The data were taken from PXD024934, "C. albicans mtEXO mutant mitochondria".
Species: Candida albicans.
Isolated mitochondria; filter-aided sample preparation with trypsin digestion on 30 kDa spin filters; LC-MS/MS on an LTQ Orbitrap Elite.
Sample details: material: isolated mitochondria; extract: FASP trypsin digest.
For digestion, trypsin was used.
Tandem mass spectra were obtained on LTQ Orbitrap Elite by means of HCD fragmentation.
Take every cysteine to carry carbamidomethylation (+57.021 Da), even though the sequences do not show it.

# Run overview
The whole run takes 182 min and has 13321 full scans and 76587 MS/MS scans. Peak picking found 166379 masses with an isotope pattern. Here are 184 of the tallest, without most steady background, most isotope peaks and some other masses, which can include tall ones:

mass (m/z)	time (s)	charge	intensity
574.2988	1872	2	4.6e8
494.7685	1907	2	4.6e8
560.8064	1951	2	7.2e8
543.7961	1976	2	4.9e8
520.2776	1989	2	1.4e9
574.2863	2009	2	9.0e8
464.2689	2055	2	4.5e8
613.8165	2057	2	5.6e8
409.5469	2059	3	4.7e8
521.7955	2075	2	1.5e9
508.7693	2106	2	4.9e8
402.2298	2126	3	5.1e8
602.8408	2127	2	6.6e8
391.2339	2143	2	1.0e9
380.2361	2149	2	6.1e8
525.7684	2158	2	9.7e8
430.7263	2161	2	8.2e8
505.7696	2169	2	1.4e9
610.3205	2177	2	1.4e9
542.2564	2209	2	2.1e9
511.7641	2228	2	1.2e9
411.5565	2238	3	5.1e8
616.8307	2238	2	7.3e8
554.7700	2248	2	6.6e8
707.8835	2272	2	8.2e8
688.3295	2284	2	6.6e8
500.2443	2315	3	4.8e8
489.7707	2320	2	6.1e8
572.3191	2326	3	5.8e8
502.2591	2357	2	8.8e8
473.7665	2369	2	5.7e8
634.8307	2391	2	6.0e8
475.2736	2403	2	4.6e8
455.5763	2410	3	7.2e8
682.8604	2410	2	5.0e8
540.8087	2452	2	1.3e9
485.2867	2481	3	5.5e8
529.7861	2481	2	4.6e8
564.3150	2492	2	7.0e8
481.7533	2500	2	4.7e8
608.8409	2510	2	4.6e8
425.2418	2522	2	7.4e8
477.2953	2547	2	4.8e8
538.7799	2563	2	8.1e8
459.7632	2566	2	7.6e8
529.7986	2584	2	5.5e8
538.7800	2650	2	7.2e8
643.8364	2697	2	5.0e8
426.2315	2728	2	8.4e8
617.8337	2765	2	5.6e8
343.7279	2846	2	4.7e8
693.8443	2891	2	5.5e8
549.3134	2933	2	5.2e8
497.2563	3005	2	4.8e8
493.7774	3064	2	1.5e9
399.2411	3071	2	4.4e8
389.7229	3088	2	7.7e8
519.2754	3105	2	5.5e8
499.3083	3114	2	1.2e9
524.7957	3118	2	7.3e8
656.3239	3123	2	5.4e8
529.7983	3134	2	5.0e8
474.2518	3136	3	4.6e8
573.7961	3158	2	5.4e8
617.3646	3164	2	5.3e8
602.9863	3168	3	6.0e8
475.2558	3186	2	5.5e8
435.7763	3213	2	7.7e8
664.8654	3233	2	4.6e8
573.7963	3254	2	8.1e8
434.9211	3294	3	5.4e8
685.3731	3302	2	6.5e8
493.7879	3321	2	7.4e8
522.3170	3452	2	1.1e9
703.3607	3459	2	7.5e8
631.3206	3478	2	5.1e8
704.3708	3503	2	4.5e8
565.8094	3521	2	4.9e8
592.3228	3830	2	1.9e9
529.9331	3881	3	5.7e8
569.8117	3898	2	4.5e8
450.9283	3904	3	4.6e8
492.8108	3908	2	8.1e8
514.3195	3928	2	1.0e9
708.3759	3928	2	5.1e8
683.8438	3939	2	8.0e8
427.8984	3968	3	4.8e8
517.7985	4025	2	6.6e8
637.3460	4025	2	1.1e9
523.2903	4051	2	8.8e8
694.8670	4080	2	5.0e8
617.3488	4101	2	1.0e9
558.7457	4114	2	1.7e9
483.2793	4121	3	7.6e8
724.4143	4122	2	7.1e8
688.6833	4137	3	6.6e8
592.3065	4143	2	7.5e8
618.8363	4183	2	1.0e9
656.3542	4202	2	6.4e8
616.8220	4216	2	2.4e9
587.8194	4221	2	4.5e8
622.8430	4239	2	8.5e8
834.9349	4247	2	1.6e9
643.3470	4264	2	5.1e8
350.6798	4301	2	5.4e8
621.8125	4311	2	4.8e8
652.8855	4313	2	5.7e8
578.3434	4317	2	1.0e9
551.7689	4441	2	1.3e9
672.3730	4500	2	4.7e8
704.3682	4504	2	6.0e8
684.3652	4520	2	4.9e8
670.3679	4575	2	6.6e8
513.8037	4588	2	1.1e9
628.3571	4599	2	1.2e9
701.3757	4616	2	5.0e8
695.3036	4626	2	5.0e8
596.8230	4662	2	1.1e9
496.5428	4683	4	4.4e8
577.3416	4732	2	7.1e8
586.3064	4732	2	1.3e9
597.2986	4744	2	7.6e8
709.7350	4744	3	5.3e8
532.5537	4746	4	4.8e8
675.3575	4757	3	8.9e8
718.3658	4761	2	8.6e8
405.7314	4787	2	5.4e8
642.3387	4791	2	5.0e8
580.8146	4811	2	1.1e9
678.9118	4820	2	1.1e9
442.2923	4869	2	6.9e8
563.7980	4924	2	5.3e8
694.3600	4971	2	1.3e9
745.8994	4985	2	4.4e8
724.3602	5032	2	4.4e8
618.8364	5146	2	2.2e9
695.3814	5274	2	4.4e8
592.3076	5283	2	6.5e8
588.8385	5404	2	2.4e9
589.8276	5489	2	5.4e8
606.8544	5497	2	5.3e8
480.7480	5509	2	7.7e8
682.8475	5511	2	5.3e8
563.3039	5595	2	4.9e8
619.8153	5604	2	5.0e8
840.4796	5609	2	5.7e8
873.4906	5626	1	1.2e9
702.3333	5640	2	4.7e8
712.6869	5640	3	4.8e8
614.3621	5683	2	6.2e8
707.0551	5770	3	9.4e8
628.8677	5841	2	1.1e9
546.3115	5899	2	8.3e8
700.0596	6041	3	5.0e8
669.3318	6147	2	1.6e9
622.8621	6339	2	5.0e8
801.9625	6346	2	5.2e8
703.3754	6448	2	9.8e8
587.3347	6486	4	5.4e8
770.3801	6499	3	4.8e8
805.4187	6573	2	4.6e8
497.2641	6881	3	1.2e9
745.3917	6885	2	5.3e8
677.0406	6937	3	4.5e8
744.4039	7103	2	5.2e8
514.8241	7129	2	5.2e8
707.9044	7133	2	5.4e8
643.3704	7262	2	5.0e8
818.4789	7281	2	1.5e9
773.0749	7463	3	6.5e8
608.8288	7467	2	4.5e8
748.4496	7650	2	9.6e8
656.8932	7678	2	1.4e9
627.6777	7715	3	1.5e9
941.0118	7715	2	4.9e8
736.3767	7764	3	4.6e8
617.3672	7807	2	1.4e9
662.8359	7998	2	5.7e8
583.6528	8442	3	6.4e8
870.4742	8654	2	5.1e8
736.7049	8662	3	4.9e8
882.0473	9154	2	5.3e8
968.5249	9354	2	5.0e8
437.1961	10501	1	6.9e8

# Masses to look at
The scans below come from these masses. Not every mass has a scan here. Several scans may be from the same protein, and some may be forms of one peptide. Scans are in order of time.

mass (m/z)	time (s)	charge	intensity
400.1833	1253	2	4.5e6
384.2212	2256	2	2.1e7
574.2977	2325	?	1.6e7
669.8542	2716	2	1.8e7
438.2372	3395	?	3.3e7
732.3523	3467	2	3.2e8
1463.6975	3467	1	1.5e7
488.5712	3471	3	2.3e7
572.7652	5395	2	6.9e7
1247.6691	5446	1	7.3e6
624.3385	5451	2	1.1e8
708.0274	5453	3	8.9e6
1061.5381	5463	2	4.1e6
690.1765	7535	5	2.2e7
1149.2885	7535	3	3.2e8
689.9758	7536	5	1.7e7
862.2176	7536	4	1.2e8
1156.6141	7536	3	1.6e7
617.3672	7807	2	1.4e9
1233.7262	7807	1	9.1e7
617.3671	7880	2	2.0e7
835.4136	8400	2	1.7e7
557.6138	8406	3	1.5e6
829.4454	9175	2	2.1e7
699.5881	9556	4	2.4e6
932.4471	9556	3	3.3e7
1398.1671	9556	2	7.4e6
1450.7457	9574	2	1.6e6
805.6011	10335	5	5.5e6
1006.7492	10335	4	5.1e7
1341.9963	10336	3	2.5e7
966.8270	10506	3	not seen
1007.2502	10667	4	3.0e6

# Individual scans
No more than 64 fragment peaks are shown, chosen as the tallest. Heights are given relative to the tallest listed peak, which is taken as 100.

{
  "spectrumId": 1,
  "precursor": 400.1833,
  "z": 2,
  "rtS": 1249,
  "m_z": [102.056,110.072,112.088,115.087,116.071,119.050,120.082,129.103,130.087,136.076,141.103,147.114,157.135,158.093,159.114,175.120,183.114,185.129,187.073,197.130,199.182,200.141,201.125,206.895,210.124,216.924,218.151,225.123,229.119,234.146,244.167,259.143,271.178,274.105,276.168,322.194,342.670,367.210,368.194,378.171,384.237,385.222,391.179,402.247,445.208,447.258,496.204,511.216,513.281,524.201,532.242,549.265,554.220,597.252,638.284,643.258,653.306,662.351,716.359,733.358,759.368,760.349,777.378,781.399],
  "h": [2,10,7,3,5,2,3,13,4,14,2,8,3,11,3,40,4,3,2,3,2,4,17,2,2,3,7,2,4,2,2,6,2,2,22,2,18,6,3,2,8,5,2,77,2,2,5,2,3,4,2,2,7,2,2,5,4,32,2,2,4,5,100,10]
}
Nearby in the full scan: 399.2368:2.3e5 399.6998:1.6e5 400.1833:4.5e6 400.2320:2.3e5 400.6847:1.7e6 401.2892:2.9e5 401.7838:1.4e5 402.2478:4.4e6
Rank 1: DLSGETR with a sodium ion in place of a proton (+21.982 Da) (unlocalised)
How sure: 90%
Source protein: Malate dehydrogenase (MDH1-1, Q5AMP4)
Interpreted peaks: {"175.120": "y1", "276.168": "y2", "342.670": "y6++", "229.119": "b2", "524.201": "b5", "158.093": "y1-NH3", "259.143": "y2-NH3", "554.220": "y5-NH3", "201.125": "a2", "496.204": "a5", "391.179": "parent-H2O++", "112.088": "imm. R-NH3"}

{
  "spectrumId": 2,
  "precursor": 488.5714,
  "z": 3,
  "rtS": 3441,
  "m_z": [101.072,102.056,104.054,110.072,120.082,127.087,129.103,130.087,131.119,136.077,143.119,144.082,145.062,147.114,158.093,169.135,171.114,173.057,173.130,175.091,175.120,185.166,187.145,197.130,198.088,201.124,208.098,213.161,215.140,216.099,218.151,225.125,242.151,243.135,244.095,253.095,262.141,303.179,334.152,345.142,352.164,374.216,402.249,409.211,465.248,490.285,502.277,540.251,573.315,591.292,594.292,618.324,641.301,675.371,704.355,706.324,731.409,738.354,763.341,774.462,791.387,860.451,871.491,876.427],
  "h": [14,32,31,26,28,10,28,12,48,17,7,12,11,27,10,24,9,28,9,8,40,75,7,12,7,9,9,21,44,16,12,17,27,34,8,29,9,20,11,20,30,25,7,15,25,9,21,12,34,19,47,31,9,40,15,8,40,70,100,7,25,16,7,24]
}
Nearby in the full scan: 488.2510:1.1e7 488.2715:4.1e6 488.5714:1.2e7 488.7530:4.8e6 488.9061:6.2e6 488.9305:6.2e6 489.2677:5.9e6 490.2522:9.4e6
Rank 1: DGAGSATLSMAQAGAR
How sure: 99%
Source protein: Malate dehydrogenase (MDH1-1, Q5AMP4)
Interpreted peaks: {"175.120": "y1", "303.179": "y3", "374.216": "y4", "502.277": "y5", "573.315": "y6", "704.355": "y7", "791.387": "y8", "173.057": "b2", "244.095": "b3", "158.093": "y1-NH3", "145.062": "a2", "216.099": "a3", "101.072": "imm. Q", "104.054": "imm. M"}
Likely interfering peptide: HDVIEPVSQEIAK (3+, m/z 488.93): y1 147.114, y2 218.151, b2 253.095, b3 352.164, b4 465.248, b5 594.292, y6 675.371, y8 871.491

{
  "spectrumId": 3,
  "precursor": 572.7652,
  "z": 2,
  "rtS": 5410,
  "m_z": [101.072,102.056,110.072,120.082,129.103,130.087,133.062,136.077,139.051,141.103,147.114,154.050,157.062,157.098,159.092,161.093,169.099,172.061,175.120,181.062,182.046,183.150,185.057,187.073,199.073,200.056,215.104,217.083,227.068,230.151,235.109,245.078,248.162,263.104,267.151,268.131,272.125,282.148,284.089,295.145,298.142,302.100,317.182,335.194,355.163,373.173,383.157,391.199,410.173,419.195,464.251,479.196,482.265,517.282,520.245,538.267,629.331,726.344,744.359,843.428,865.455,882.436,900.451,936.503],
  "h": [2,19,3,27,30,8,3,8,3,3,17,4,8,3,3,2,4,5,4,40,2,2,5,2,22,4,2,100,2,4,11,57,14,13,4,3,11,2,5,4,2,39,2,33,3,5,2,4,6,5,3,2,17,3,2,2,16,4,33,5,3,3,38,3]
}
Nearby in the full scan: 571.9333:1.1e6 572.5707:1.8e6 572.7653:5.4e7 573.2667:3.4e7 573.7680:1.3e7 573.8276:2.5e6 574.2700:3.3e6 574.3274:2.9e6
Rank 1: DEGVDFFSTK
How sure: 99%
Source protein: Malate dehydrogenase (MDH1-1, Q5AMP4)
Interpreted peaks: {"147.114": "y1", "248.162": "y2", "335.194": "y3", "482.265": "y4", "629.331": "y5", "744.359": "y6", "843.428": "y7", "900.451": "y8", "245.078": "b2", "302.100": "b3", "129.103": "y1-H2O", "130.087": "y1-NH3", "230.151": "y2-H2O", "317.182": "y3-H2O", "464.251": "y4-H2O", "726.344": "y6-H2O", "882.436": "y8-H2O", "227.068": "b2-H2O", "284.089": "b3-H2O", "383.157": "b4-H2O", "217.083": "a2", "157.098": "GV internal", "187.073": "EG internal", "215.104": "VD internal", "235.109": "FS internal", "263.104": "DF internal", "267.151": "FF-CO internal", "272.125": "GVD internal", "295.145": "FF internal", "410.173": "DFF internal", "419.195": "GVDF internal", "102.056": "imm. E", "120.082": "imm. F"}

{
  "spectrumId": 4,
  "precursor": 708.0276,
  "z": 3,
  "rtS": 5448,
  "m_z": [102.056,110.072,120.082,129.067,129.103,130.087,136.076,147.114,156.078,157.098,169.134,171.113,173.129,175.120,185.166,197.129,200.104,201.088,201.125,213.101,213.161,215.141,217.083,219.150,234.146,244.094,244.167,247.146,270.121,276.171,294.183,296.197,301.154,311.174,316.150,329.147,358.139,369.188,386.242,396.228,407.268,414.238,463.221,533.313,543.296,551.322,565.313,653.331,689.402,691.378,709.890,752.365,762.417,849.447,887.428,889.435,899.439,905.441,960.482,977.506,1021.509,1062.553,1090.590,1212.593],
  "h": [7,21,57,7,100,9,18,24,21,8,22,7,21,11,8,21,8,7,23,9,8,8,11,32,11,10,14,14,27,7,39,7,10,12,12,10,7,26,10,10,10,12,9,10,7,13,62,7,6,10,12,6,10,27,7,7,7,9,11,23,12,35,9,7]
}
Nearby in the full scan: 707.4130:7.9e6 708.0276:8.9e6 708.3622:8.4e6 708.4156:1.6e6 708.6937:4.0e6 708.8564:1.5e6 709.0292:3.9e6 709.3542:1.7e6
Rank 1: FVSEVAGTNPVNENVPVVGGH
How sure: 90%
Source protein: Malate dehydrogenase (MDH1-1, Q5AMP4)
Interpreted peaks: {"156.078": "y1", "213.101": "y2", "270.121": "y3", "369.188": "y4", "565.313": "y6", "1021.509": "y10", "247.146": "b2", "463.221": "b4", "905.441": "b9", "887.428": "b9-H2O", "219.150": "a2", "296.197": "VPV internal", "311.174": "NPV internal", "316.150": "VSE internal", "358.139": "NEN internal", "653.331": "PVNENV internal", "102.056": "imm. E", "110.072": "imm. H", "120.082": "imm. F"}

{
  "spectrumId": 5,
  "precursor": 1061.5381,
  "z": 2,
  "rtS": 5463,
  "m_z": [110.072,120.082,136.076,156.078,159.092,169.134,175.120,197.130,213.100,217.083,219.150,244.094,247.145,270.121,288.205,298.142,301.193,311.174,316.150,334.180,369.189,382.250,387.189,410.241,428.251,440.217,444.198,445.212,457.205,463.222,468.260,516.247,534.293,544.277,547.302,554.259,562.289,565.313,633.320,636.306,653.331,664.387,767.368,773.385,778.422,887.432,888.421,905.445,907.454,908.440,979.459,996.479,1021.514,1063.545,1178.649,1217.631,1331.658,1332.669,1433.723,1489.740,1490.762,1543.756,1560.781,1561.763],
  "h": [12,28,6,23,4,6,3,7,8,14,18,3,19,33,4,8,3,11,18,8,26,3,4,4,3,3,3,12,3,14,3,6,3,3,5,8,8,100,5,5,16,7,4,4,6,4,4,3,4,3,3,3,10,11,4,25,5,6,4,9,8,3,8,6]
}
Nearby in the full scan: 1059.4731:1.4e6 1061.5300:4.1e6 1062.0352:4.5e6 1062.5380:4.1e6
The same neutral mass as scan 4, in a different charge state and at about the same time. Shared peaks include scan 4's b4, b9, y1, y2, y3, y4, y6 and y10.
Rank 1: FVSEVAGTNPVNENVPVVGGH
How sure: 99%
Source protein: Malate dehydrogenase (MDH1-1, Q5AMP4)
Interpreted peaks: {"156.078": "y1", "213.100": "y2", "270.121": "y3", "369.189": "y4", "468.260": "y5", "565.313": "y6", "664.387": "y7", "778.422": "y8", "907.454": "y9", "1021.514": "y10", "1217.631": "y12", "1331.658": "y13", "1489.740": "y15", "1560.781": "y16", "247.145": "b2", "334.180": "b3", "463.222": "b4", "562.289": "b5", "633.320": "b6", "905.445": "b9", "1543.756": "y16-NH3", "445.212": "b4-H2O", "544.277": "b5-H2O", "773.385": "b8-H2O", "887.432": "b9-H2O", "888.421": "b9-NH3", "219.150": "a2", "534.293": "a5", "169.134": "PV-CO internal", "197.130": "PV internal", "217.083": "SE internal", "244.094": "NE internal", "298.142": "VSE-H2O internal", "311.174": "NPV internal", "316.150": "VSE internal", "387.189": "SEVA internal", "410.241": "NVPV internal", "440.217": "PVNE internal", "457.205": "VNEN internal", "554.259": "PVNEN internal", "653.331": "PVNENV internal", "110.072": "imm. H", "120.082": "imm. F", "1332.669": "y13 13C"}

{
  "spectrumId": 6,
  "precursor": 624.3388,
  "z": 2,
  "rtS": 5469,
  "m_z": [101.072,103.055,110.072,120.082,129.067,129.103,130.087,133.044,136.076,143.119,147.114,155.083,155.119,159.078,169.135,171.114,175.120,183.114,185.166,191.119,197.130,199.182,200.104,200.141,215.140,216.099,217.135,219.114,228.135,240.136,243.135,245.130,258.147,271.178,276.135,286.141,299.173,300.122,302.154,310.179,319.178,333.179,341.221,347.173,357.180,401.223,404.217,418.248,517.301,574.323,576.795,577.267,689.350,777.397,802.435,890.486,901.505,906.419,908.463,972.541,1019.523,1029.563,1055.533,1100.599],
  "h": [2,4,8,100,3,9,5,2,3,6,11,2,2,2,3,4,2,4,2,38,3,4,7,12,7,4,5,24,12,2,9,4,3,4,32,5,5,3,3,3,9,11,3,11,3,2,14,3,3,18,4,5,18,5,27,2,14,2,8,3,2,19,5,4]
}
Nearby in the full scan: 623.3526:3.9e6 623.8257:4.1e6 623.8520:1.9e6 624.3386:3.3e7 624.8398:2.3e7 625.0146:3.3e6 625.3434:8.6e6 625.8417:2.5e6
Rank 1: FAGAVLDGLAGEK
How sure: 99%
Source protein: Malate dehydrogenase (MDH1-1, Q5AMP4)
Interpreted peaks: {"147.114": "y1", "333.179": "y3", "404.217": "y4", "517.301": "y5", "574.323": "y6", "689.350": "y7", "802.435": "y8", "901.505": "y9", "972.541": "y10", "1029.563": "y11", "1100.599": "y12", "219.114": "b2", "276.135": "b3", "347.173": "b4", "129.103": "y1-H2O", "130.087": "y1-NH3", "258.147": "y2-H2O", "191.119": "a2", "319.178": "a4", "101.072": "AG-CO internal", "129.067": "AG internal", "143.119": "AV-CO internal", "171.114": "AV internal", "200.104": "AGA internal", "228.135": "GAV internal", "286.141": "LDG internal", "299.173": "AGAV internal", "341.221": "GAVL internal", "357.180": "DGLA internal", "120.082": "imm. F"}

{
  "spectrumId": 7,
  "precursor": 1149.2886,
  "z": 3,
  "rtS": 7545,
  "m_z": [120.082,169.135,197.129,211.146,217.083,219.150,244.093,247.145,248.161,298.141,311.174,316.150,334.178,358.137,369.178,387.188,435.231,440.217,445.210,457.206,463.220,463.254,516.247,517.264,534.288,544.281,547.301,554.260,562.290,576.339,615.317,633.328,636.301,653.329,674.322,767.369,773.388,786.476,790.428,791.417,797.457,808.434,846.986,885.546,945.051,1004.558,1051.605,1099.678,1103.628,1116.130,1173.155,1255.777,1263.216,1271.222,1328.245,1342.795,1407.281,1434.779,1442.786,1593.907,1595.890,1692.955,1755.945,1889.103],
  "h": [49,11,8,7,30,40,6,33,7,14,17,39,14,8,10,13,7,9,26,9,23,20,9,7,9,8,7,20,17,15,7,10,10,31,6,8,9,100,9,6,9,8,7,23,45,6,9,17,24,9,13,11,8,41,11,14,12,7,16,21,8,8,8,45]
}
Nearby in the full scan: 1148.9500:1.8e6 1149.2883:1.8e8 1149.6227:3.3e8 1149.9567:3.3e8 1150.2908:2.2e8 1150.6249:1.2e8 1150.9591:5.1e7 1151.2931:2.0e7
Compared with scan 5, the neutral mass is about 1323.78 Da heavier. The peaks in common include scan 5's b2, b3, b4, b5 and b6. Shifted by that mass: scan 5's y3 to 1593.907 (y16 here), y6 to 1889.103 (y19 here).
Rank 1: FVSEVAGTNPVNENVPVVGGHSGVTIVPLLSQTK
How sure: 99%
Source protein: Malate dehydrogenase (MDH1-1, Q5AMP4)
Interpreted peaks: {"248.161": "y2", "463.254": "y4", "576.339": "y5", "786.476": "y7", "885.546": "y8", "1099.678": "y10", "1255.777": "y12", "1342.795": "y13", "1593.907": "y16", "797.457": "y16++", "846.986": "y17++", "1889.103": "y19", "945.051": "y19++", "1051.605": "y21++", "1116.130": "y22++", "1173.155": "y23++", "1271.222": "y25++", "1328.245": "y26++", "1407.281": "y28++", "1442.786": "y29++", "247.145": "b2", "334.178": "b3", "463.220": "b4", "562.290": "b5", "633.328": "b6", "445.210": "b4-H2O", "544.281": "b5-H2O", "615.317": "b6-H2O", "773.388": "b8-H2O", "219.150": "a2", "169.135": "PV-CO internal", "197.129": "PV internal", "211.146": "PL internal", "217.083": "SE internal", "244.093": "NE internal", "298.141": "VSE-H2O internal", "311.174": "NPV internal", "316.150": "VSE internal", "358.137": "NEN internal", "387.188": "SEVA internal", "440.217": "PVNE internal", "457.206": "VNEN internal", "547.301": "PVVGGH internal", "554.260": "PVNEN internal", "653.329": "PVNENV internal", "120.082": "imm. F"}

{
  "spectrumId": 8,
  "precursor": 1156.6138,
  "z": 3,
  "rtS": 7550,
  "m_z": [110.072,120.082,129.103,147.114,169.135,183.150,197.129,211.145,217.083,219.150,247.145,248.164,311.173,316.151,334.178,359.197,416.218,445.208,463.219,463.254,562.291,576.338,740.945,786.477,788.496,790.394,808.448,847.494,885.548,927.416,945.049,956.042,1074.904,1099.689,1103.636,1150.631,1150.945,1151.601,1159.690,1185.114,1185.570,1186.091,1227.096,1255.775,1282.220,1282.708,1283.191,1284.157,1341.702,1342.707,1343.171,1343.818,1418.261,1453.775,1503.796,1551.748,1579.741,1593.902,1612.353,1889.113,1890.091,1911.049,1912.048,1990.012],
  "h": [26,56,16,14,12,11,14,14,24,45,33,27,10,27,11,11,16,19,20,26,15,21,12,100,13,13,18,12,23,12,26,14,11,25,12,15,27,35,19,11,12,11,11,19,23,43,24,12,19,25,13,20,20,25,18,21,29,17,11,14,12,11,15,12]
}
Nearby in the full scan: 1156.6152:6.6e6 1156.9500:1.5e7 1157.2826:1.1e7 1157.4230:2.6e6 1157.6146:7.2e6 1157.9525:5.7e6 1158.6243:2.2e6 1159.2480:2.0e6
Rank 1: FVSEVAGTNPVNENVPVVGGHSGVTIVPLLSQTK with a sodium ion in place of a proton (+21.982 Da); the site is not settled
How sure: 40%
Source protein: Malate dehydrogenase (MDH1-1, Q5AMP4), if the peptide is right
Interpreted peaks: {"147.114": "y1", "248.164": "y2", "463.254": "y4", "576.338": "y5", "786.477": "y7", "885.548": "y8", "1099.689": "y10", "1255.775": "y12", "1593.902": "y16", "1889.113": "y19", "945.049": "y19++", "1282.220": "y25++", "1418.261": "y28++", "1453.775": "y29++", "247.145": "b2", "334.178": "b3", "463.219": "b4", "562.291": "b5", "1579.741": "b15", "1341.702": "b27++", "129.103": "y1-H2O", "359.197": "y3-NH3", "445.208": "b4-H2O", "1227.096": "b25-NH3++", "219.150": "a2", "1551.748": "a15", "1150.631": "parent-H2O+++", "1150.945": "parent-NH3+++", "169.135": "PV-CO internal", "183.150": "PL-CO internal", "197.129": "PV internal", "211.145": "PL internal", "217.083": "SE internal", "311.173": "NPV internal", "316.151": "VSE internal", "110.072": "imm. H", "120.082": "imm. F"}

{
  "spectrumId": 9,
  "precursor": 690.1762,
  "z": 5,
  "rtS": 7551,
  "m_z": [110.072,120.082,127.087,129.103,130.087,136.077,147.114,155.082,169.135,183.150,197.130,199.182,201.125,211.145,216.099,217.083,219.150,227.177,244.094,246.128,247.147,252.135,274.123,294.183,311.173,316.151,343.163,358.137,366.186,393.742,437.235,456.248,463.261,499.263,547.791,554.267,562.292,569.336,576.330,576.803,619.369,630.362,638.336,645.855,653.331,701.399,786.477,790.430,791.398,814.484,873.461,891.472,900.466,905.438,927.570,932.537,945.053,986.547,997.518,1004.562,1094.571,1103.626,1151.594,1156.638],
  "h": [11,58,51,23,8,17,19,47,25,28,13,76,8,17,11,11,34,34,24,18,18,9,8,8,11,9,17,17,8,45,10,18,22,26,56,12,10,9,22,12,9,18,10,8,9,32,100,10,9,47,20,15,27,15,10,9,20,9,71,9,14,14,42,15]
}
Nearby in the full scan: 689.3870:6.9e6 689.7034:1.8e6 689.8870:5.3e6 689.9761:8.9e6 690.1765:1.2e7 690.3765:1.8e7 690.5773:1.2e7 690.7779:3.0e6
Rank 1: FVSEVAGTNPVNENVPVVGGHSGVTIVPLLSQTK isolated at M+1
How sure: 80%
Source protein: Malate dehydrogenase (MDH1-1, Q5AMP4), if the peptide is right
Interpreted peaks: {"147.114": "y1", "463.261": "y4", "576.330": "y5", "786.477": "y7", "393.742": "y7++", "945.053": "y19++", "630.362": "y19+++", "701.399": "y21+++", "247.147": "b2", "562.292": "b5", "791.398": "b8", "905.438": "b9", "129.103": "y1-H2O", "130.087": "y1-NH3", "219.150": "a2", "311.173": "NPV internal", "316.151": "VSE internal", "343.163": "VNE internal", "358.137": "NEN internal", "653.331": "PVNENV internal", "110.072": "imm. H", "120.082": "imm. F"}

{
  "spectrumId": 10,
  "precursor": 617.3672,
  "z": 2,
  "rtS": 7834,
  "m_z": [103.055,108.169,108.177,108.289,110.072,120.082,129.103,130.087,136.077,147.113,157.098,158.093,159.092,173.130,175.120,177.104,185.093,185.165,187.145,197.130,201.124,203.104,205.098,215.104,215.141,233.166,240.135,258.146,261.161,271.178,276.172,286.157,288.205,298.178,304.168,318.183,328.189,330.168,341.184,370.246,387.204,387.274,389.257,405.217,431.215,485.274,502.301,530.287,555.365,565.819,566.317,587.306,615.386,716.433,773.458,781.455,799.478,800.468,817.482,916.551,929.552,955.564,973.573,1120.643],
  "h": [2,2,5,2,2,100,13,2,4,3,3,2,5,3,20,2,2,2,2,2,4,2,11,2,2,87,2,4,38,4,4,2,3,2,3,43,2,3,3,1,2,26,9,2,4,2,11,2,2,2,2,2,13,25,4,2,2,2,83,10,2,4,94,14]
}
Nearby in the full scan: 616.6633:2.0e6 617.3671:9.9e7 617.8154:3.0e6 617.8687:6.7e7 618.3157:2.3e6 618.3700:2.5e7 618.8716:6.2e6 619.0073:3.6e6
Rank 1: LFGVTTLDVLR
How sure: 98%
Source protein: Malate dehydrogenase (MDH1-1, Q5AMP4)
Interpreted peaks: {"175.120": "y1", "288.205": "y2", "387.274": "y3", "502.301": "y4", "615.386": "y5", "716.433": "y6", "817.482": "y7", "916.551": "y8", "973.573": "y9", "1120.643": "y10", "261.161": "b2", "318.183": "b3", "158.093": "y1-NH3", "271.178": "y2-NH3", "370.246": "y3-NH3", "485.274": "y4-NH3", "799.478": "y7-H2O", "955.564": "y9-H2O", "233.166": "a2", "129.103": "GV-CO internal", "157.098": "GV internal", "173.130": "VT-CO internal", "177.104": "FG-CO internal", "185.093": "TT-H2O internal", "187.145": "TL-CO internal", "197.130": "TL-H2O internal", "201.124": "VT internal", "203.104": "TT internal", "205.098": "FG internal", "215.104": "DV internal", "215.141": "TL internal", "240.135": "GVT-H2O internal", "258.146": "GVT internal", "304.168": "FGV internal", "328.189": "LDV internal", "330.168": "TLD internal", "405.217": "FGVT internal", "431.215": "TTLD internal", "120.082": "imm. F"}

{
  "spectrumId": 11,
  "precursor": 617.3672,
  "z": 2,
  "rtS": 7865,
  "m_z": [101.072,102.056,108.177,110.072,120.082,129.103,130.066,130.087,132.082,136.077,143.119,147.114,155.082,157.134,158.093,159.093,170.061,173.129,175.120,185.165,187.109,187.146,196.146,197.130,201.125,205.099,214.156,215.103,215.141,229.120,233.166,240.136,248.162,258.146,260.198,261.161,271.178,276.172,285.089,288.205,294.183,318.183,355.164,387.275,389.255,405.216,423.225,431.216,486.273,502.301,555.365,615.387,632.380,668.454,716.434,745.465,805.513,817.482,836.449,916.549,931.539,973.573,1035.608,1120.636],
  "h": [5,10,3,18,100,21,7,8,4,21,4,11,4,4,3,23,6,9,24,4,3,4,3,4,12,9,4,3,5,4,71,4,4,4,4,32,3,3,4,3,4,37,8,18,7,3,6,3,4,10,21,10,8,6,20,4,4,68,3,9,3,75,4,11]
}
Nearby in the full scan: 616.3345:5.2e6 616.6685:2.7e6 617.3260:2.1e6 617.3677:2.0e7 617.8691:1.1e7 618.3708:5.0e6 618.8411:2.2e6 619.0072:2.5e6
Same precursor as scan 10. Recurring here: scan 10's y3, y4, y5, y6, y7, y8, y9 and y10.
Rank 1: LFGVTTLDVLR
How sure: 98%
Source protein: Malate dehydrogenase (MDH1-1, Q5AMP4)
Interpreted peaks: {"175.120": "y1", "288.205": "y2", "387.275": "y3", "502.301": "y4", "615.387": "y5", "716.434": "y6", "817.482": "y7", "916.549": "y8", "973.573": "y9", "1120.636": "y10", "261.161": "b2", "318.183": "b3", "158.093": "y1-NH3", "271.178": "y2-NH3", "233.166": "a2", "173.129": "VT-CO internal", "187.109": "DV-CO internal", "187.146": "TL-CO internal", "197.130": "TL-H2O internal", "201.125": "VT internal", "205.099": "FG internal", "215.103": "DV internal", "215.141": "TL internal", "229.120": "LD internal", "240.136": "GVT-H2O internal", "258.146": "GVT internal", "405.216": "FGVT internal", "431.216": "TTLD internal", "120.082": "imm. F"}

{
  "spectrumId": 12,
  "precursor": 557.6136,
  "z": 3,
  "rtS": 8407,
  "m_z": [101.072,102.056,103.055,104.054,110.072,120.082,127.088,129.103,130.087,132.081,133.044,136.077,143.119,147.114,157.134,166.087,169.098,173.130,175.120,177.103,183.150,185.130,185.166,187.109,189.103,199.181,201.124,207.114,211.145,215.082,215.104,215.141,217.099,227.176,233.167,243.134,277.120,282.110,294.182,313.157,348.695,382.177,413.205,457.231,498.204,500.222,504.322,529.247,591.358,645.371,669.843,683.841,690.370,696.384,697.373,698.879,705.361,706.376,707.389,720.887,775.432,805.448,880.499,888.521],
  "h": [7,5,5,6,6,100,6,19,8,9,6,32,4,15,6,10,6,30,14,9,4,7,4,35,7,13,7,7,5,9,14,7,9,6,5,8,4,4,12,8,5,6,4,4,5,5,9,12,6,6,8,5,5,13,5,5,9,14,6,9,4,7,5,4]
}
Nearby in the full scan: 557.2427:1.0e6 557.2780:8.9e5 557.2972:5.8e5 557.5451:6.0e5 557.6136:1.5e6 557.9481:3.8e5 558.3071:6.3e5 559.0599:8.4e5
Rank 1: DVIECTFVDSPLFK isolated at M+1
How sure: 99%
Source protein: Malate dehydrogenase (MDH1-1, Q5AMP4)
Interpreted peaks: {"147.114": "y1", "294.182": "y2", "504.322": "y4", "591.358": "y5", "706.376": "y6", "805.448": "y7", "215.104": "b2", "457.231": "b4", "129.103": "y1-H2O", "130.087": "y1-NH3", "187.109": "a2", "413.205": "DSPL internal", "102.056": "imm. E", "120.082": "imm. F", "133.044": "imm. C(cam)"}

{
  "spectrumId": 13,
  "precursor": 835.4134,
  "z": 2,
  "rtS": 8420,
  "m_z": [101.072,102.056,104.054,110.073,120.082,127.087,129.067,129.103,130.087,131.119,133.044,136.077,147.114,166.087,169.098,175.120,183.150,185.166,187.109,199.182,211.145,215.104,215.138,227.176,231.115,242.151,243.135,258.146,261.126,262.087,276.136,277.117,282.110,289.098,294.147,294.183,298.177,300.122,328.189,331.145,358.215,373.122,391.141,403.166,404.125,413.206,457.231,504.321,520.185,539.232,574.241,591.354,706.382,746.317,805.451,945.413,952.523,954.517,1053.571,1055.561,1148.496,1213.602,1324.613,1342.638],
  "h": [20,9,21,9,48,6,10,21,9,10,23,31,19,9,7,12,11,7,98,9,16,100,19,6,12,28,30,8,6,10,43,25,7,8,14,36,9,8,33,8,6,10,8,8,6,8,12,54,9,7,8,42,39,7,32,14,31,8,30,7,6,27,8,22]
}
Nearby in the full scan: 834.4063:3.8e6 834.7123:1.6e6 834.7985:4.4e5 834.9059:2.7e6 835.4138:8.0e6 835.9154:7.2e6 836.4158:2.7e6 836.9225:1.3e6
Rank 1: DVIECTFVDSPLFK
How sure: 99%
Source protein: Malate dehydrogenase (MDH1-1, Q5AMP4)
Interpreted peaks: {"147.114": "y1", "294.183": "y2", "504.321": "y4", "591.354": "y5", "706.382": "y6", "805.451": "y7", "952.523": "y8", "1053.571": "y9", "1213.602": "y10", "1342.638": "y11", "215.104": "b2", "328.189": "b3", "457.231": "b4", "129.103": "y1-H2O", "130.087": "y1-NH3", "1148.496": "b10-H2O", "187.109": "a2", "183.150": "PL-CO internal", "211.145": "PL internal", "243.135": "IE internal", "262.087": "CT internal", "282.110": "DSP-H2O internal", "298.177": "SPL internal", "300.122": "DSP internal", "358.215": "PLF internal", "403.166": "IEC internal", "413.206": "DSPL internal", "102.056": "imm. E", "120.082": "imm. F", "133.044": "imm. C(cam)"}

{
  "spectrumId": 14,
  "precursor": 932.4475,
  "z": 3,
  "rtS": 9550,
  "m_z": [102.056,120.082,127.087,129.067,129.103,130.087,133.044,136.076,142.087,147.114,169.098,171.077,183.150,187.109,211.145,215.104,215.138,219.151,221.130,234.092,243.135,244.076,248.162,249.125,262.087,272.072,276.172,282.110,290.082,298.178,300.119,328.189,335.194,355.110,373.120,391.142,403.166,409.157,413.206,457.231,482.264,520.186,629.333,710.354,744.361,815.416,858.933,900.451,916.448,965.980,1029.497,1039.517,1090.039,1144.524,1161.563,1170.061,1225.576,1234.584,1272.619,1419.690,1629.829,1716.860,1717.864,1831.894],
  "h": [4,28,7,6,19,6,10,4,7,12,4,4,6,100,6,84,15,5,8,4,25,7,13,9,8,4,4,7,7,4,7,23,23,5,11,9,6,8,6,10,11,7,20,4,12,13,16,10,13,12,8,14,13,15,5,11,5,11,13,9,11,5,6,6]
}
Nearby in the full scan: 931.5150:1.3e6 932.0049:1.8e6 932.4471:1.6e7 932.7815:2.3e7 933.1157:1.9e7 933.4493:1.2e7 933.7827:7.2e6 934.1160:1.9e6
Compared with scan 13, the neutral mass is about 1125.51 Da heavier. Recurring here: scan 13's b2, b3, b4 and y1. Shifted by that mass: that scan's y2 to 1419.690 (y12 here), y4 to 1629.829 (y14 here), y5 to 1716.860 (y15 here), y6 to 1831.894 (y16 here).
Rank 1: DVIECTFVDSPLFKDEGVDFFSTK
How sure: 99%
Source protein: Malate dehydrogenase (MDH1-1, Q5AMP4)
Interpreted peaks: {"147.114": "y1", "248.162": "y2", "335.194": "y3", "482.264": "y4", "629.333": "y5", "744.361": "y6", "900.451": "y8", "1029.497": "y9", "1144.524": "y10", "1272.619": "y11", "1419.690": "y12", "710.354": "y12++", "1629.829": "y14", "815.416": "y14++", "1716.860": "y15", "858.933": "y15++", "1831.894": "y16", "916.448": "y16++", "965.980": "y17++", "1039.517": "y18++", "1090.039": "y19++", "1170.061": "y20++", "1234.584": "y21++", "215.104": "b2", "328.189": "b3", "457.231": "b4", "129.103": "y1-H2O", "130.087": "y1-NH3", "1225.576": "y21-H2O++", "187.109": "a2", "183.150": "PL-CO internal", "211.145": "PL internal", "221.130": "TF-CO internal", "234.092": "CT-CO internal", "243.135": "IE internal", "244.076": "CT-H2O internal", "249.125": "TF internal", "262.087": "CT internal", "272.072": "EC-H2O internal", "276.172": "FK internal", "282.110": "DSP-H2O internal", "290.082": "EC internal", "298.178": "SPL internal", "300.119": "DSP internal", "403.166": "IEC internal", "409.157": "CTF internal", "413.206": "DSPL internal", "102.056": "imm. E", "120.082": "imm. F", "133.044": "imm. C(cam)", "1717.864": "y15 13C"}

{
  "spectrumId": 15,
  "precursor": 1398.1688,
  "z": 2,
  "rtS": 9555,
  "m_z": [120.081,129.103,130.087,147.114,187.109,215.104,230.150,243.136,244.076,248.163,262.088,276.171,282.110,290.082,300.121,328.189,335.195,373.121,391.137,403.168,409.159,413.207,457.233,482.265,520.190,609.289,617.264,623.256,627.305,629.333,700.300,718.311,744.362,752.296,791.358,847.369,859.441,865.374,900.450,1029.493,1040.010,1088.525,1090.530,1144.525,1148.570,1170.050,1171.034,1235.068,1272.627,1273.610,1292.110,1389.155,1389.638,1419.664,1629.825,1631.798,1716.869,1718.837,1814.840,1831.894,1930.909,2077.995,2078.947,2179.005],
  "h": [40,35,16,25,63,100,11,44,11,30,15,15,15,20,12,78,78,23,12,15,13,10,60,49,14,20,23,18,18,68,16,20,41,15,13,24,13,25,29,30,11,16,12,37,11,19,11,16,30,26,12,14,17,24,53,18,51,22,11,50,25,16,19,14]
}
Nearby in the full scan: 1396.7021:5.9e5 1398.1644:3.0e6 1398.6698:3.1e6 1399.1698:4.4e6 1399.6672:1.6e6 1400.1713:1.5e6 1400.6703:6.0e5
The same neutral mass as scan 14, in a different charge state and at about the same time. Shared peaks include scan 14's y8, y9, y10, y11, y14, y15, y16 and y20++.
Rank 1: DVIECTFVDSPLFKDEGVDFFSTK
How sure: 99%
Source protein: Malate dehydrogenase (MDH1-1, Q5AMP4)
Interpreted peaks: {"147.114": "y1", "248.163": "y2", "335.195": "y3", "482.265": "y4", "629.333": "y5", "744.362": "y6", "900.450": "y8", "1029.493": "y9", "1144.525": "y10", "1272.627": "y11", "1629.825": "y14", "1716.869": "y15", "1831.894": "y16", "1170.050": "y20++", "215.104": "b2", "328.189": "b3", "457.233": "b4", "617.264": "b5", "718.311": "b6", "865.374": "b7", "129.103": "y1-H2O", "130.087": "y1-NH3", "230.150": "y2-H2O", "1814.840": "y16-NH3", "700.300": "b6-H2O", "847.369": "b7-H2O", "187.109": "a2", "1389.155": "parent-H2O++", "1389.638": "parent-NH3++", "243.136": "IE internal", "244.076": "CT-H2O internal", "262.088": "CT internal", "276.171": "FK internal", "282.110": "DSP-H2O internal", "290.082": "EC internal", "300.121": "DSP internal", "403.168": "IEC internal", "409.159": "CTF internal", "413.207": "DSPL internal", "120.081": "imm. F"}

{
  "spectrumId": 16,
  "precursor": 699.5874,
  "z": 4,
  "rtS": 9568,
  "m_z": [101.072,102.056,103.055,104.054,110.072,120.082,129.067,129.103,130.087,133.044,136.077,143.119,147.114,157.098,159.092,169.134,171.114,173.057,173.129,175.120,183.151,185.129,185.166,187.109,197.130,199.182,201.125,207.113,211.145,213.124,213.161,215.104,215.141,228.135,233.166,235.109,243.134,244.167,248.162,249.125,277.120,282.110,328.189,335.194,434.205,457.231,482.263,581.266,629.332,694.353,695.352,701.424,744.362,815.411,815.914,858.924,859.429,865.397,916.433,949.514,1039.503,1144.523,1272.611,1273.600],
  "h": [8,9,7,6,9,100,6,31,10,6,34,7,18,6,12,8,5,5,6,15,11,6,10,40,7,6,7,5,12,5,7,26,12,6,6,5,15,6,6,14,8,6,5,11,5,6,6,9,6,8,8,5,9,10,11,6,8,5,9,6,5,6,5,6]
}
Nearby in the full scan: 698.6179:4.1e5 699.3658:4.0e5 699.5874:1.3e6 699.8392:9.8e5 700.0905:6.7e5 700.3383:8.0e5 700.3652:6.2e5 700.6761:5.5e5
Same neutral mass as scan 14, in a different charge state and at about the same time. Shared peaks include that scan's y5, y6, y10, y11, y14++, y15++, y16++ and y18++.
Rank 1: DVIECTFVDSPLFKDEGVDFFSTK
How sure: 99%
Source protein: Malate dehydrogenase (MDH1-1, Q5AMP4)
Interpreted peaks: {"147.114": "y1", "248.162": "y2", "335.194": "y3", "482.263": "y4", "629.332": "y5", "744.362": "y6", "1144.523": "y10", "1272.611": "y11", "815.411": "y14++", "858.924": "y15++", "916.433": "y16++", "1039.503": "y18++", "215.104": "b2", "328.189": "b3", "457.231": "b4", "129.103": "y1-H2O", "130.087": "y1-NH3", "159.092": "y3-H2O++", "187.109": "a2", "157.098": "GV internal", "183.151": "PL-CO internal", "185.166": "VI-CO internal", "207.113": "FS-CO internal", "211.145": "PL internal", "213.161": "VI internal", "215.141": "IE-CO internal", "235.109": "FS internal", "243.134": "IE internal", "249.125": "TF internal", "102.056": "imm. E", "120.082": "imm. F", "133.044": "imm. C(cam)", "815.914": "y14++ 13C", "859.429": "y15++ 13C"}

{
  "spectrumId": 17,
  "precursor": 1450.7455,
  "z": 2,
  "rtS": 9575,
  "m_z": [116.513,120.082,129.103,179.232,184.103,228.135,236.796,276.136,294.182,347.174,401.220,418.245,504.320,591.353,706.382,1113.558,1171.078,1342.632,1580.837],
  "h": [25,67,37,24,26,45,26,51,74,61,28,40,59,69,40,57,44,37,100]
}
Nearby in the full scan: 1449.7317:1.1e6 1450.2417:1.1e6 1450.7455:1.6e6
Rank 1: FAGAVLDGLAGEKDVIECTFVDSPLFK isolated at M+2
How sure: 90%
Source protein: Malate dehydrogenase (MDH1-1, Q5AMP4)
Interpreted peaks: {"294.182": "y2", "504.320": "y4", "591.353": "y5", "706.382": "y6", "1342.632": "y11", "276.136": "b3", "347.174": "b4", "129.103": "y1-H2O", "228.135": "GAV internal", "120.082": "imm. F"}

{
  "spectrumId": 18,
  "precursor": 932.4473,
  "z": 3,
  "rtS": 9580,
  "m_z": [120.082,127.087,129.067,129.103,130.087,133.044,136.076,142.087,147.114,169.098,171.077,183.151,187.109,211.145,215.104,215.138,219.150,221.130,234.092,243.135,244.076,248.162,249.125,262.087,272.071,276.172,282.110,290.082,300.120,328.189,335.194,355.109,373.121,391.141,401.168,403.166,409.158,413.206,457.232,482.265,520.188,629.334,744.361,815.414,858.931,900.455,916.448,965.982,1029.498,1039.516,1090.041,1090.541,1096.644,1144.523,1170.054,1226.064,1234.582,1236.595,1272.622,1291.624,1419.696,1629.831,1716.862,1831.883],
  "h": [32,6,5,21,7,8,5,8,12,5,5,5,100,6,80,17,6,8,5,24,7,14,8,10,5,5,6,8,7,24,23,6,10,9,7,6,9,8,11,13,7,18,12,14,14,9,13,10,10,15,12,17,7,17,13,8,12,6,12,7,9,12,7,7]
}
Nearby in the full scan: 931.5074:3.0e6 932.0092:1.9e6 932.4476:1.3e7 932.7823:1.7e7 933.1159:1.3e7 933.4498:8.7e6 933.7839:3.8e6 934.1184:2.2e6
The same neutral mass as scan 16, at another charge and at about the same time. Recurring here: that scan's y5, y6, y10, y11, y14++, y15++, y16++ and y18++.
Rank 1: DVIECTFVDSPLFKDEGVDFFSTK
How sure: 99%
Source protein: Malate dehydrogenase (MDH1-1, Q5AMP4)
Interpreted peaks: {"147.114": "y1", "248.162": "y2", "335.194": "y3", "482.265": "y4", "629.334": "y5", "744.361": "y6", "900.455": "y8", "1029.498": "y9", "1144.523": "y10", "1272.622": "y11", "1419.696": "y12", "1629.831": "y14", "815.414": "y14++", "1716.862": "y15", "858.931": "y15++", "1831.883": "y16", "916.448": "y16++", "965.982": "y17++", "1039.516": "y18++", "1090.041": "y19++", "1170.054": "y20++", "1234.582": "y21++", "215.104": "b2", "328.189": "b3", "457.232": "b4", "129.103": "y1-H2O", "130.087": "y1-NH3", "1226.064": "y21-NH3++", "187.109": "a2", "183.151": "PL-CO internal", "211.145": "PL internal", "221.130": "TF-CO internal", "234.092": "CT-CO internal", "243.135": "IE internal", "244.076": "CT-H2O internal", "249.125": "TF internal", "262.087": "CT internal", "272.071": "EC-H2O internal", "276.172": "FK internal", "282.110": "DSP-H2O internal", "290.082": "EC internal", "300.120": "DSP internal", "401.168": "DEGV internal", "403.166": "IEC internal", "409.158": "CTF internal", "413.206": "DSPL internal", "120.082": "imm. F", "133.044": "imm. C(cam)", "1090.541": "y19++ 13C"}

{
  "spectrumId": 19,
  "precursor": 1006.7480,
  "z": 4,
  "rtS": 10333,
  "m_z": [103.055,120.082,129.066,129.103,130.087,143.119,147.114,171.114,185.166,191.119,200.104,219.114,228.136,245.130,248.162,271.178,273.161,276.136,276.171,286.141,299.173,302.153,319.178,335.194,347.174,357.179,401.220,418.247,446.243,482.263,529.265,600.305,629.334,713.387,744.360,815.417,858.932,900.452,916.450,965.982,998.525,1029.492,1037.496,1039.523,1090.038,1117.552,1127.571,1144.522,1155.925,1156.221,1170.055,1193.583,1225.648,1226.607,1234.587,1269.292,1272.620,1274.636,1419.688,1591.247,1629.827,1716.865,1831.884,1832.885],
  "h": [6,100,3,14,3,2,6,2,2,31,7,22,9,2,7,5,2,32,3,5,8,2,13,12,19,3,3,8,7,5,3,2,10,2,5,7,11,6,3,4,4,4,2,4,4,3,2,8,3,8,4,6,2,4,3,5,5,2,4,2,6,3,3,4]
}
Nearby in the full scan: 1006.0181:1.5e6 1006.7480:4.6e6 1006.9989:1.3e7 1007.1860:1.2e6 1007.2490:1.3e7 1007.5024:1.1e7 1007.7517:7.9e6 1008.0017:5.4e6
Relative to scan 15, the neutral mass is about 1228.64 Da heavier. The peaks in common include scan 15's y8, y9, y10, y11, y14, y15, y16 and y20++.
Rank 1: FAGAVLDGLAGEKDVIECTFVDSPLFKDEGVDFFSTK
How sure: 99%
Source protein: Malate dehydrogenase (MDH1-1, Q5AMP4)
Interpreted peaks: {"147.114": "y1", "248.162": "y2", "335.194": "y3", "482.263": "y4", "629.334": "y5", "744.360": "y6", "900.452": "y8", "1029.492": "y9", "1144.522": "y10", "1272.620": "y11", "1419.688": "y12", "1629.827": "y14", "815.417": "y14++", "1716.865": "y15", "858.932": "y15++", "1831.884": "y16", "916.450": "y16++", "965.982": "y17++", "1039.523": "y18++", "1090.038": "y19++", "1170.055": "y20++", "1234.587": "y21++", "1117.552": "y30+++", "1193.583": "y32+++", "1226.607": "y33+++", "1269.292": "y35+++", "219.114": "b2", "276.136": "b3", "347.174": "b4", "446.243": "b5", "129.103": "y1-H2O", "130.087": "y1-NH3", "191.119": "a2", "319.178": "a4", "418.247": "a5", "129.066": "AG internal", "143.119": "AV-CO internal", "171.114": "AV internal", "200.104": "AGA internal", "228.136": "GAV internal", "276.171": "FK internal", "286.141": "LDG internal", "299.173": "AGAV internal", "357.179": "DGLA internal", "120.082": "imm. F", "1832.885": "y16 13C"}

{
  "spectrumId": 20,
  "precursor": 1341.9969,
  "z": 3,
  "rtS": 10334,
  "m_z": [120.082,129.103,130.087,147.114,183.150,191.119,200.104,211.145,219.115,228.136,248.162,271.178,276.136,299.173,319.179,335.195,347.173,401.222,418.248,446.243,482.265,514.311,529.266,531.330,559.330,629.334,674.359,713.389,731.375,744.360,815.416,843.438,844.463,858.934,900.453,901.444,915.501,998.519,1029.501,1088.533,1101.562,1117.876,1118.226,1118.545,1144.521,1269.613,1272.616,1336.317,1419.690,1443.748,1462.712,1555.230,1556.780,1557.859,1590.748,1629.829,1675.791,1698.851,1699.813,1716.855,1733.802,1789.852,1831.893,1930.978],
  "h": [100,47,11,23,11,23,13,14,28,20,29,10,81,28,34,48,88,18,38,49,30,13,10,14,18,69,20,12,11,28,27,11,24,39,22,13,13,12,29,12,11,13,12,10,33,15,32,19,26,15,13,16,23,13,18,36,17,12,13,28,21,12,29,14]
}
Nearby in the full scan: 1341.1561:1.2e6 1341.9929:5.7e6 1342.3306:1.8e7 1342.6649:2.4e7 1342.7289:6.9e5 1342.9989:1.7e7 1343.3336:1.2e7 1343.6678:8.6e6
Same neutral mass as scan 19, in a different charge state and at about the same time. The peaks in common include scan 19's y10, y11, y12, y14, y14++, y15, y15++ and y16.
Rank 1: FAGAVLDGLAGEKDVIECTFVDSPLFKDEGVDFFSTK
How sure: 99%
Source protein: Malate dehydrogenase (MDH1-1, Q5AMP4)
Interpreted peaks: {"147.114": "y1", "248.162": "y2", "335.195": "y3", "482.265": "y4", "629.334": "y5", "744.360": "y6", "843.438": "y7", "900.453": "y8", "1029.501": "y9", "1144.521": "y10", "1272.616": "y11", "1419.690": "y12", "1629.829": "y14", "815.416": "y14++", "1716.855": "y15", "858.934": "y15++", "1831.893": "y16", "1930.978": "y17", "1555.230": "y27++", "1590.748": "y28++", "1789.852": "y32++", "219.115": "b2", "276.136": "b3", "347.173": "b4", "446.243": "b5", "559.330": "b6", "674.359": "b7", "731.375": "b8", "844.463": "b9", "915.501": "b10", "1101.562": "b12", "1443.748": "b15", "129.103": "y1-H2O", "130.087": "y1-NH3", "1698.851": "y15-H2O", "1699.813": "y15-NH3", "713.389": "b15-H2O++", "1088.533": "b21-NH3++", "191.119": "a2", "319.179": "a4", "418.248": "a5", "531.330": "a6", "1336.317": "parent-NH3+++", "183.150": "PL-CO internal", "200.104": "AGA internal", "211.145": "PL internal", "228.136": "GAV internal", "299.173": "AGAV internal", "120.082": "imm. F"}

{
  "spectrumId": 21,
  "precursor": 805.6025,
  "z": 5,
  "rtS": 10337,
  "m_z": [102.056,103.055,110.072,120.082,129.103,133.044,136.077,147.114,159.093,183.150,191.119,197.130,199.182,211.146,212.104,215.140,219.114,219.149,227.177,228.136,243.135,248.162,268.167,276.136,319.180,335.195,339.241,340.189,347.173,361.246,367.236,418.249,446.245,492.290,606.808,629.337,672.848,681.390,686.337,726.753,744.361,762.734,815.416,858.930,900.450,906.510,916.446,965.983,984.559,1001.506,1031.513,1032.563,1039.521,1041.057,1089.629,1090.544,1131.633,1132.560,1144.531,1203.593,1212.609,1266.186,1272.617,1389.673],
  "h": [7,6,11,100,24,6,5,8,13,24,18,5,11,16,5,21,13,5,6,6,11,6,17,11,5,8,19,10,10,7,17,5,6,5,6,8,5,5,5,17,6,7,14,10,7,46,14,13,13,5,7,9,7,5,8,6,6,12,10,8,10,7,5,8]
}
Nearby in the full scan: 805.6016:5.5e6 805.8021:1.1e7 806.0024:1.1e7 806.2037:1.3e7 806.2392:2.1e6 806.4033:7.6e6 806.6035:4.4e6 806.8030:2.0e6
The same neutral mass as scan 20, in a different charge state and at about the same time. The peaks in common include scan 20's y3, y5, y6, y8, y10, y11, y14++ and y15++.
Rank 1: FAGAVLDGLAGEKDVIECTFVDSPLFKDEGVDFFSTK
How sure: 99%
Source protein: Malate dehydrogenase (MDH1-1, Q5AMP4)
Interpreted peaks: {"147.114": "y1", "248.162": "y2", "335.195": "y3", "629.337": "y5", "744.361": "y6", "900.450": "y8", "1144.531": "y10", "1272.617": "y11", "815.416": "y14++", "858.930": "y15++", "916.446": "y16++", "965.983": "y17++", "1039.521": "y18++", "219.114": "b2", "276.136": "b3", "347.173": "b4", "446.245": "b5", "672.848": "b14++", "1132.560": "b32+++", "129.103": "y1-H2O", "159.093": "y3-H2O++", "191.119": "a2", "319.180": "a4", "418.249": "a5", "183.150": "PL-CO internal", "211.146": "PL internal", "215.140": "IE-CO internal", "228.136": "GAV internal", "243.135": "IE internal", "102.056": "imm. E", "120.082": "imm. F", "133.044": "imm. C(cam)"}

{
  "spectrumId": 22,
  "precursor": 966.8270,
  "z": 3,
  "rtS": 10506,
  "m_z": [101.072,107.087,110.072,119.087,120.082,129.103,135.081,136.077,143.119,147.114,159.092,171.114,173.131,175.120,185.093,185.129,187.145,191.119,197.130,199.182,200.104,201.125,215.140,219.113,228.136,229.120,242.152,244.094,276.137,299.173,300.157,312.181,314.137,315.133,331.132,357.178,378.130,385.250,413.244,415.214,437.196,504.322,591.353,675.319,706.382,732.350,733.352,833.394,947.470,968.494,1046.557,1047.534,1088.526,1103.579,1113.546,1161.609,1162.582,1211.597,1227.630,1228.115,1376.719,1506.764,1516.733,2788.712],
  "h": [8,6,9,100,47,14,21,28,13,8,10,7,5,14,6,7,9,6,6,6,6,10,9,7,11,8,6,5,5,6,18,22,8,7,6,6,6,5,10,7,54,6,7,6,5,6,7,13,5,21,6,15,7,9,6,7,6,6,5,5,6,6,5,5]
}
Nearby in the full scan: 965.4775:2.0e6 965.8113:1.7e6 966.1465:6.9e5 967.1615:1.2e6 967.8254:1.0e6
Against scan 19, this peptide measures about 1125.50 Da lighter. Recurring here: that scan's b2, b3 and y1. Moved by the same mass: scan 19's y14 to 504.322 (y4 here), y15 to 591.353 (y5 here), y16 to 706.382 (y6 here).
Rank 1: FAGAVLDGLAGEKDVIECTFVDSPLFK
How sure: 90%
Source protein: Malate dehydrogenase (MDH1-1, Q5AMP4)
Interpreted peaks: {"147.114": "y1", "504.322": "y4", "591.353": "y5", "706.382": "y6", "219.113": "b2", "276.137": "b3", "129.103": "y1-H2O", "191.119": "a2", "120.082": "imm. F"}

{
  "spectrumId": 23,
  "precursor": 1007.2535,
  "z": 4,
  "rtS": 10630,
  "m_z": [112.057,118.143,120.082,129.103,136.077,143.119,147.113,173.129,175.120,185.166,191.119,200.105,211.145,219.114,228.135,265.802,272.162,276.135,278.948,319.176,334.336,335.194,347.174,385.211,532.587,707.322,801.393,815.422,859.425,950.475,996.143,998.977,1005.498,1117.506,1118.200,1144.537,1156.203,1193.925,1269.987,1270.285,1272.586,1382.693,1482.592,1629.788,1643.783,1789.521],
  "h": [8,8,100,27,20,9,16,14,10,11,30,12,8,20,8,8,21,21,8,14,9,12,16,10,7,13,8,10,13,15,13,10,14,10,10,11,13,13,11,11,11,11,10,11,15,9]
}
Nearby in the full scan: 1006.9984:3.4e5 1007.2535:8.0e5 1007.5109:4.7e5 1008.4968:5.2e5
Rank 1: FAGAVLDGLAGEKDVIECTFVDSPLFKDEGVDFFSTK isolated at M+2
How sure: 60%
Source protein: Malate dehydrogenase (MDH1-1, Q5AMP4), if the peptide is right
Interpreted peaks: {"147.113": "y1", "335.194": "y3", "1144.537": "y10", "1629.788": "y14", "815.422": "y14++", "219.114": "b2", "276.135": "b3", "347.174": "b4", "129.103": "y1-H2O", "191.119": "a2", "319.176": "a4", "200.105": "AGA internal", "228.135": "GAV internal", "385.211": "VLDG internal", "120.082": "imm. F"}

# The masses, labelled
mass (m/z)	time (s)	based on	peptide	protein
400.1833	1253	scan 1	DLSGETR plus a sodium ion in place of a proton (+21.982 Da), site not determined	MDH1-1
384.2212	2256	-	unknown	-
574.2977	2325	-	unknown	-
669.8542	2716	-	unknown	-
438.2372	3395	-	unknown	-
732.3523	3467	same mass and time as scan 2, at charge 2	DGAGSATLSMAQAGAR	MDH1-1
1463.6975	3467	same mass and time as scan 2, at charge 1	DGAGSATLSMAQAGAR	MDH1-1
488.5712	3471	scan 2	DGAGSATLSMAQAGAR	MDH1-1
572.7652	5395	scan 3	DEGVDFFSTK	MDH1-1
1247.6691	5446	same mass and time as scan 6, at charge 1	FAGAVLDGLAGEK	MDH1-1
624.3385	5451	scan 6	FAGAVLDGLAGEK	MDH1-1
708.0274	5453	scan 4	FVSEVAGTNPVNENVPVVGGH	MDH1-1
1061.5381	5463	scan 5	FVSEVAGTNPVNENVPVVGGH	MDH1-1
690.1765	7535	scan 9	FVSEVAGTNPVNENVPVVGGHSGVTIVPLLSQTK isolated at M+1 (uncertain)	MDH1-1, if the peptide is right
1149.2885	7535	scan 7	FVSEVAGTNPVNENVPVVGGHSGVTIVPLLSQTK	MDH1-1
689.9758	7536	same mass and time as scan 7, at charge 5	FVSEVAGTNPVNENVPVVGGHSGVTIVPLLSQTK	MDH1-1
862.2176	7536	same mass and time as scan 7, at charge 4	FVSEVAGTNPVNENVPVVGGHSGVTIVPLLSQTK	MDH1-1
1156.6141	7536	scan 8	FVSEVAGTNPVNENVPVVGGHSGVTIVPLLSQTK with a sodium ion in place of a proton (+21.982 Da) (unlocalised) (only a guess)	MDH1-1, if the peptide is right
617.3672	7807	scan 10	LFGVTTLDVLR	MDH1-1
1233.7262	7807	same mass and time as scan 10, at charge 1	LFGVTTLDVLR	MDH1-1
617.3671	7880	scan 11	LFGVTTLDVLR	MDH1-1
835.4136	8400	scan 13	DVIECTFVDSPLFK	MDH1-1
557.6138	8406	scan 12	DVIECTFVDSPLFK isolated at M+1	MDH1-1
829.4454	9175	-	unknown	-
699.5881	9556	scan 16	DVIECTFVDSPLFKDEGVDFFSTK	MDH1-1
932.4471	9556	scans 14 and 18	DVIECTFVDSPLFKDEGVDFFSTK	MDH1-1
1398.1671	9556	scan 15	DVIECTFVDSPLFKDEGVDFFSTK	MDH1-1
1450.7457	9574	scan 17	FAGAVLDGLAGEKDVIECTFVDSPLFK isolated at M+2	MDH1-1
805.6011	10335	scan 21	FAGAVLDGLAGEKDVIECTFVDSPLFKDEGVDFFSTK	MDH1-1
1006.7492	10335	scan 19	FAGAVLDGLAGEKDVIECTFVDSPLFKDEGVDFFSTK	MDH1-1
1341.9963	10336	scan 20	FAGAVLDGLAGEKDVIECTFVDSPLFKDEGVDFFSTK	MDH1-1
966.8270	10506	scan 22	FAGAVLDGLAGEKDVIECTFVDSPLFK	MDH1-1
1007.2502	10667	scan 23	FAGAVLDGLAGEKDVIECTFVDSPLFKDEGVDFFSTK isolated at M+2 (uncertain)	MDH1-1, if the peptide is right

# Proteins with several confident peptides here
- Scans 1, 2, 3, 4, 5, 6, 7, 10, 11, 12, 13, 14, 15, 16, 17, 18, 19, 20, 21 and 22: 11 peptides of Malate dehydrogenase (MDH1-1, Q5AMP4). These scans cover residues 158-168, 172-205, 208-214 and 233-285 of its 332 residues. Scans 8, 9 and 23 may belong here too.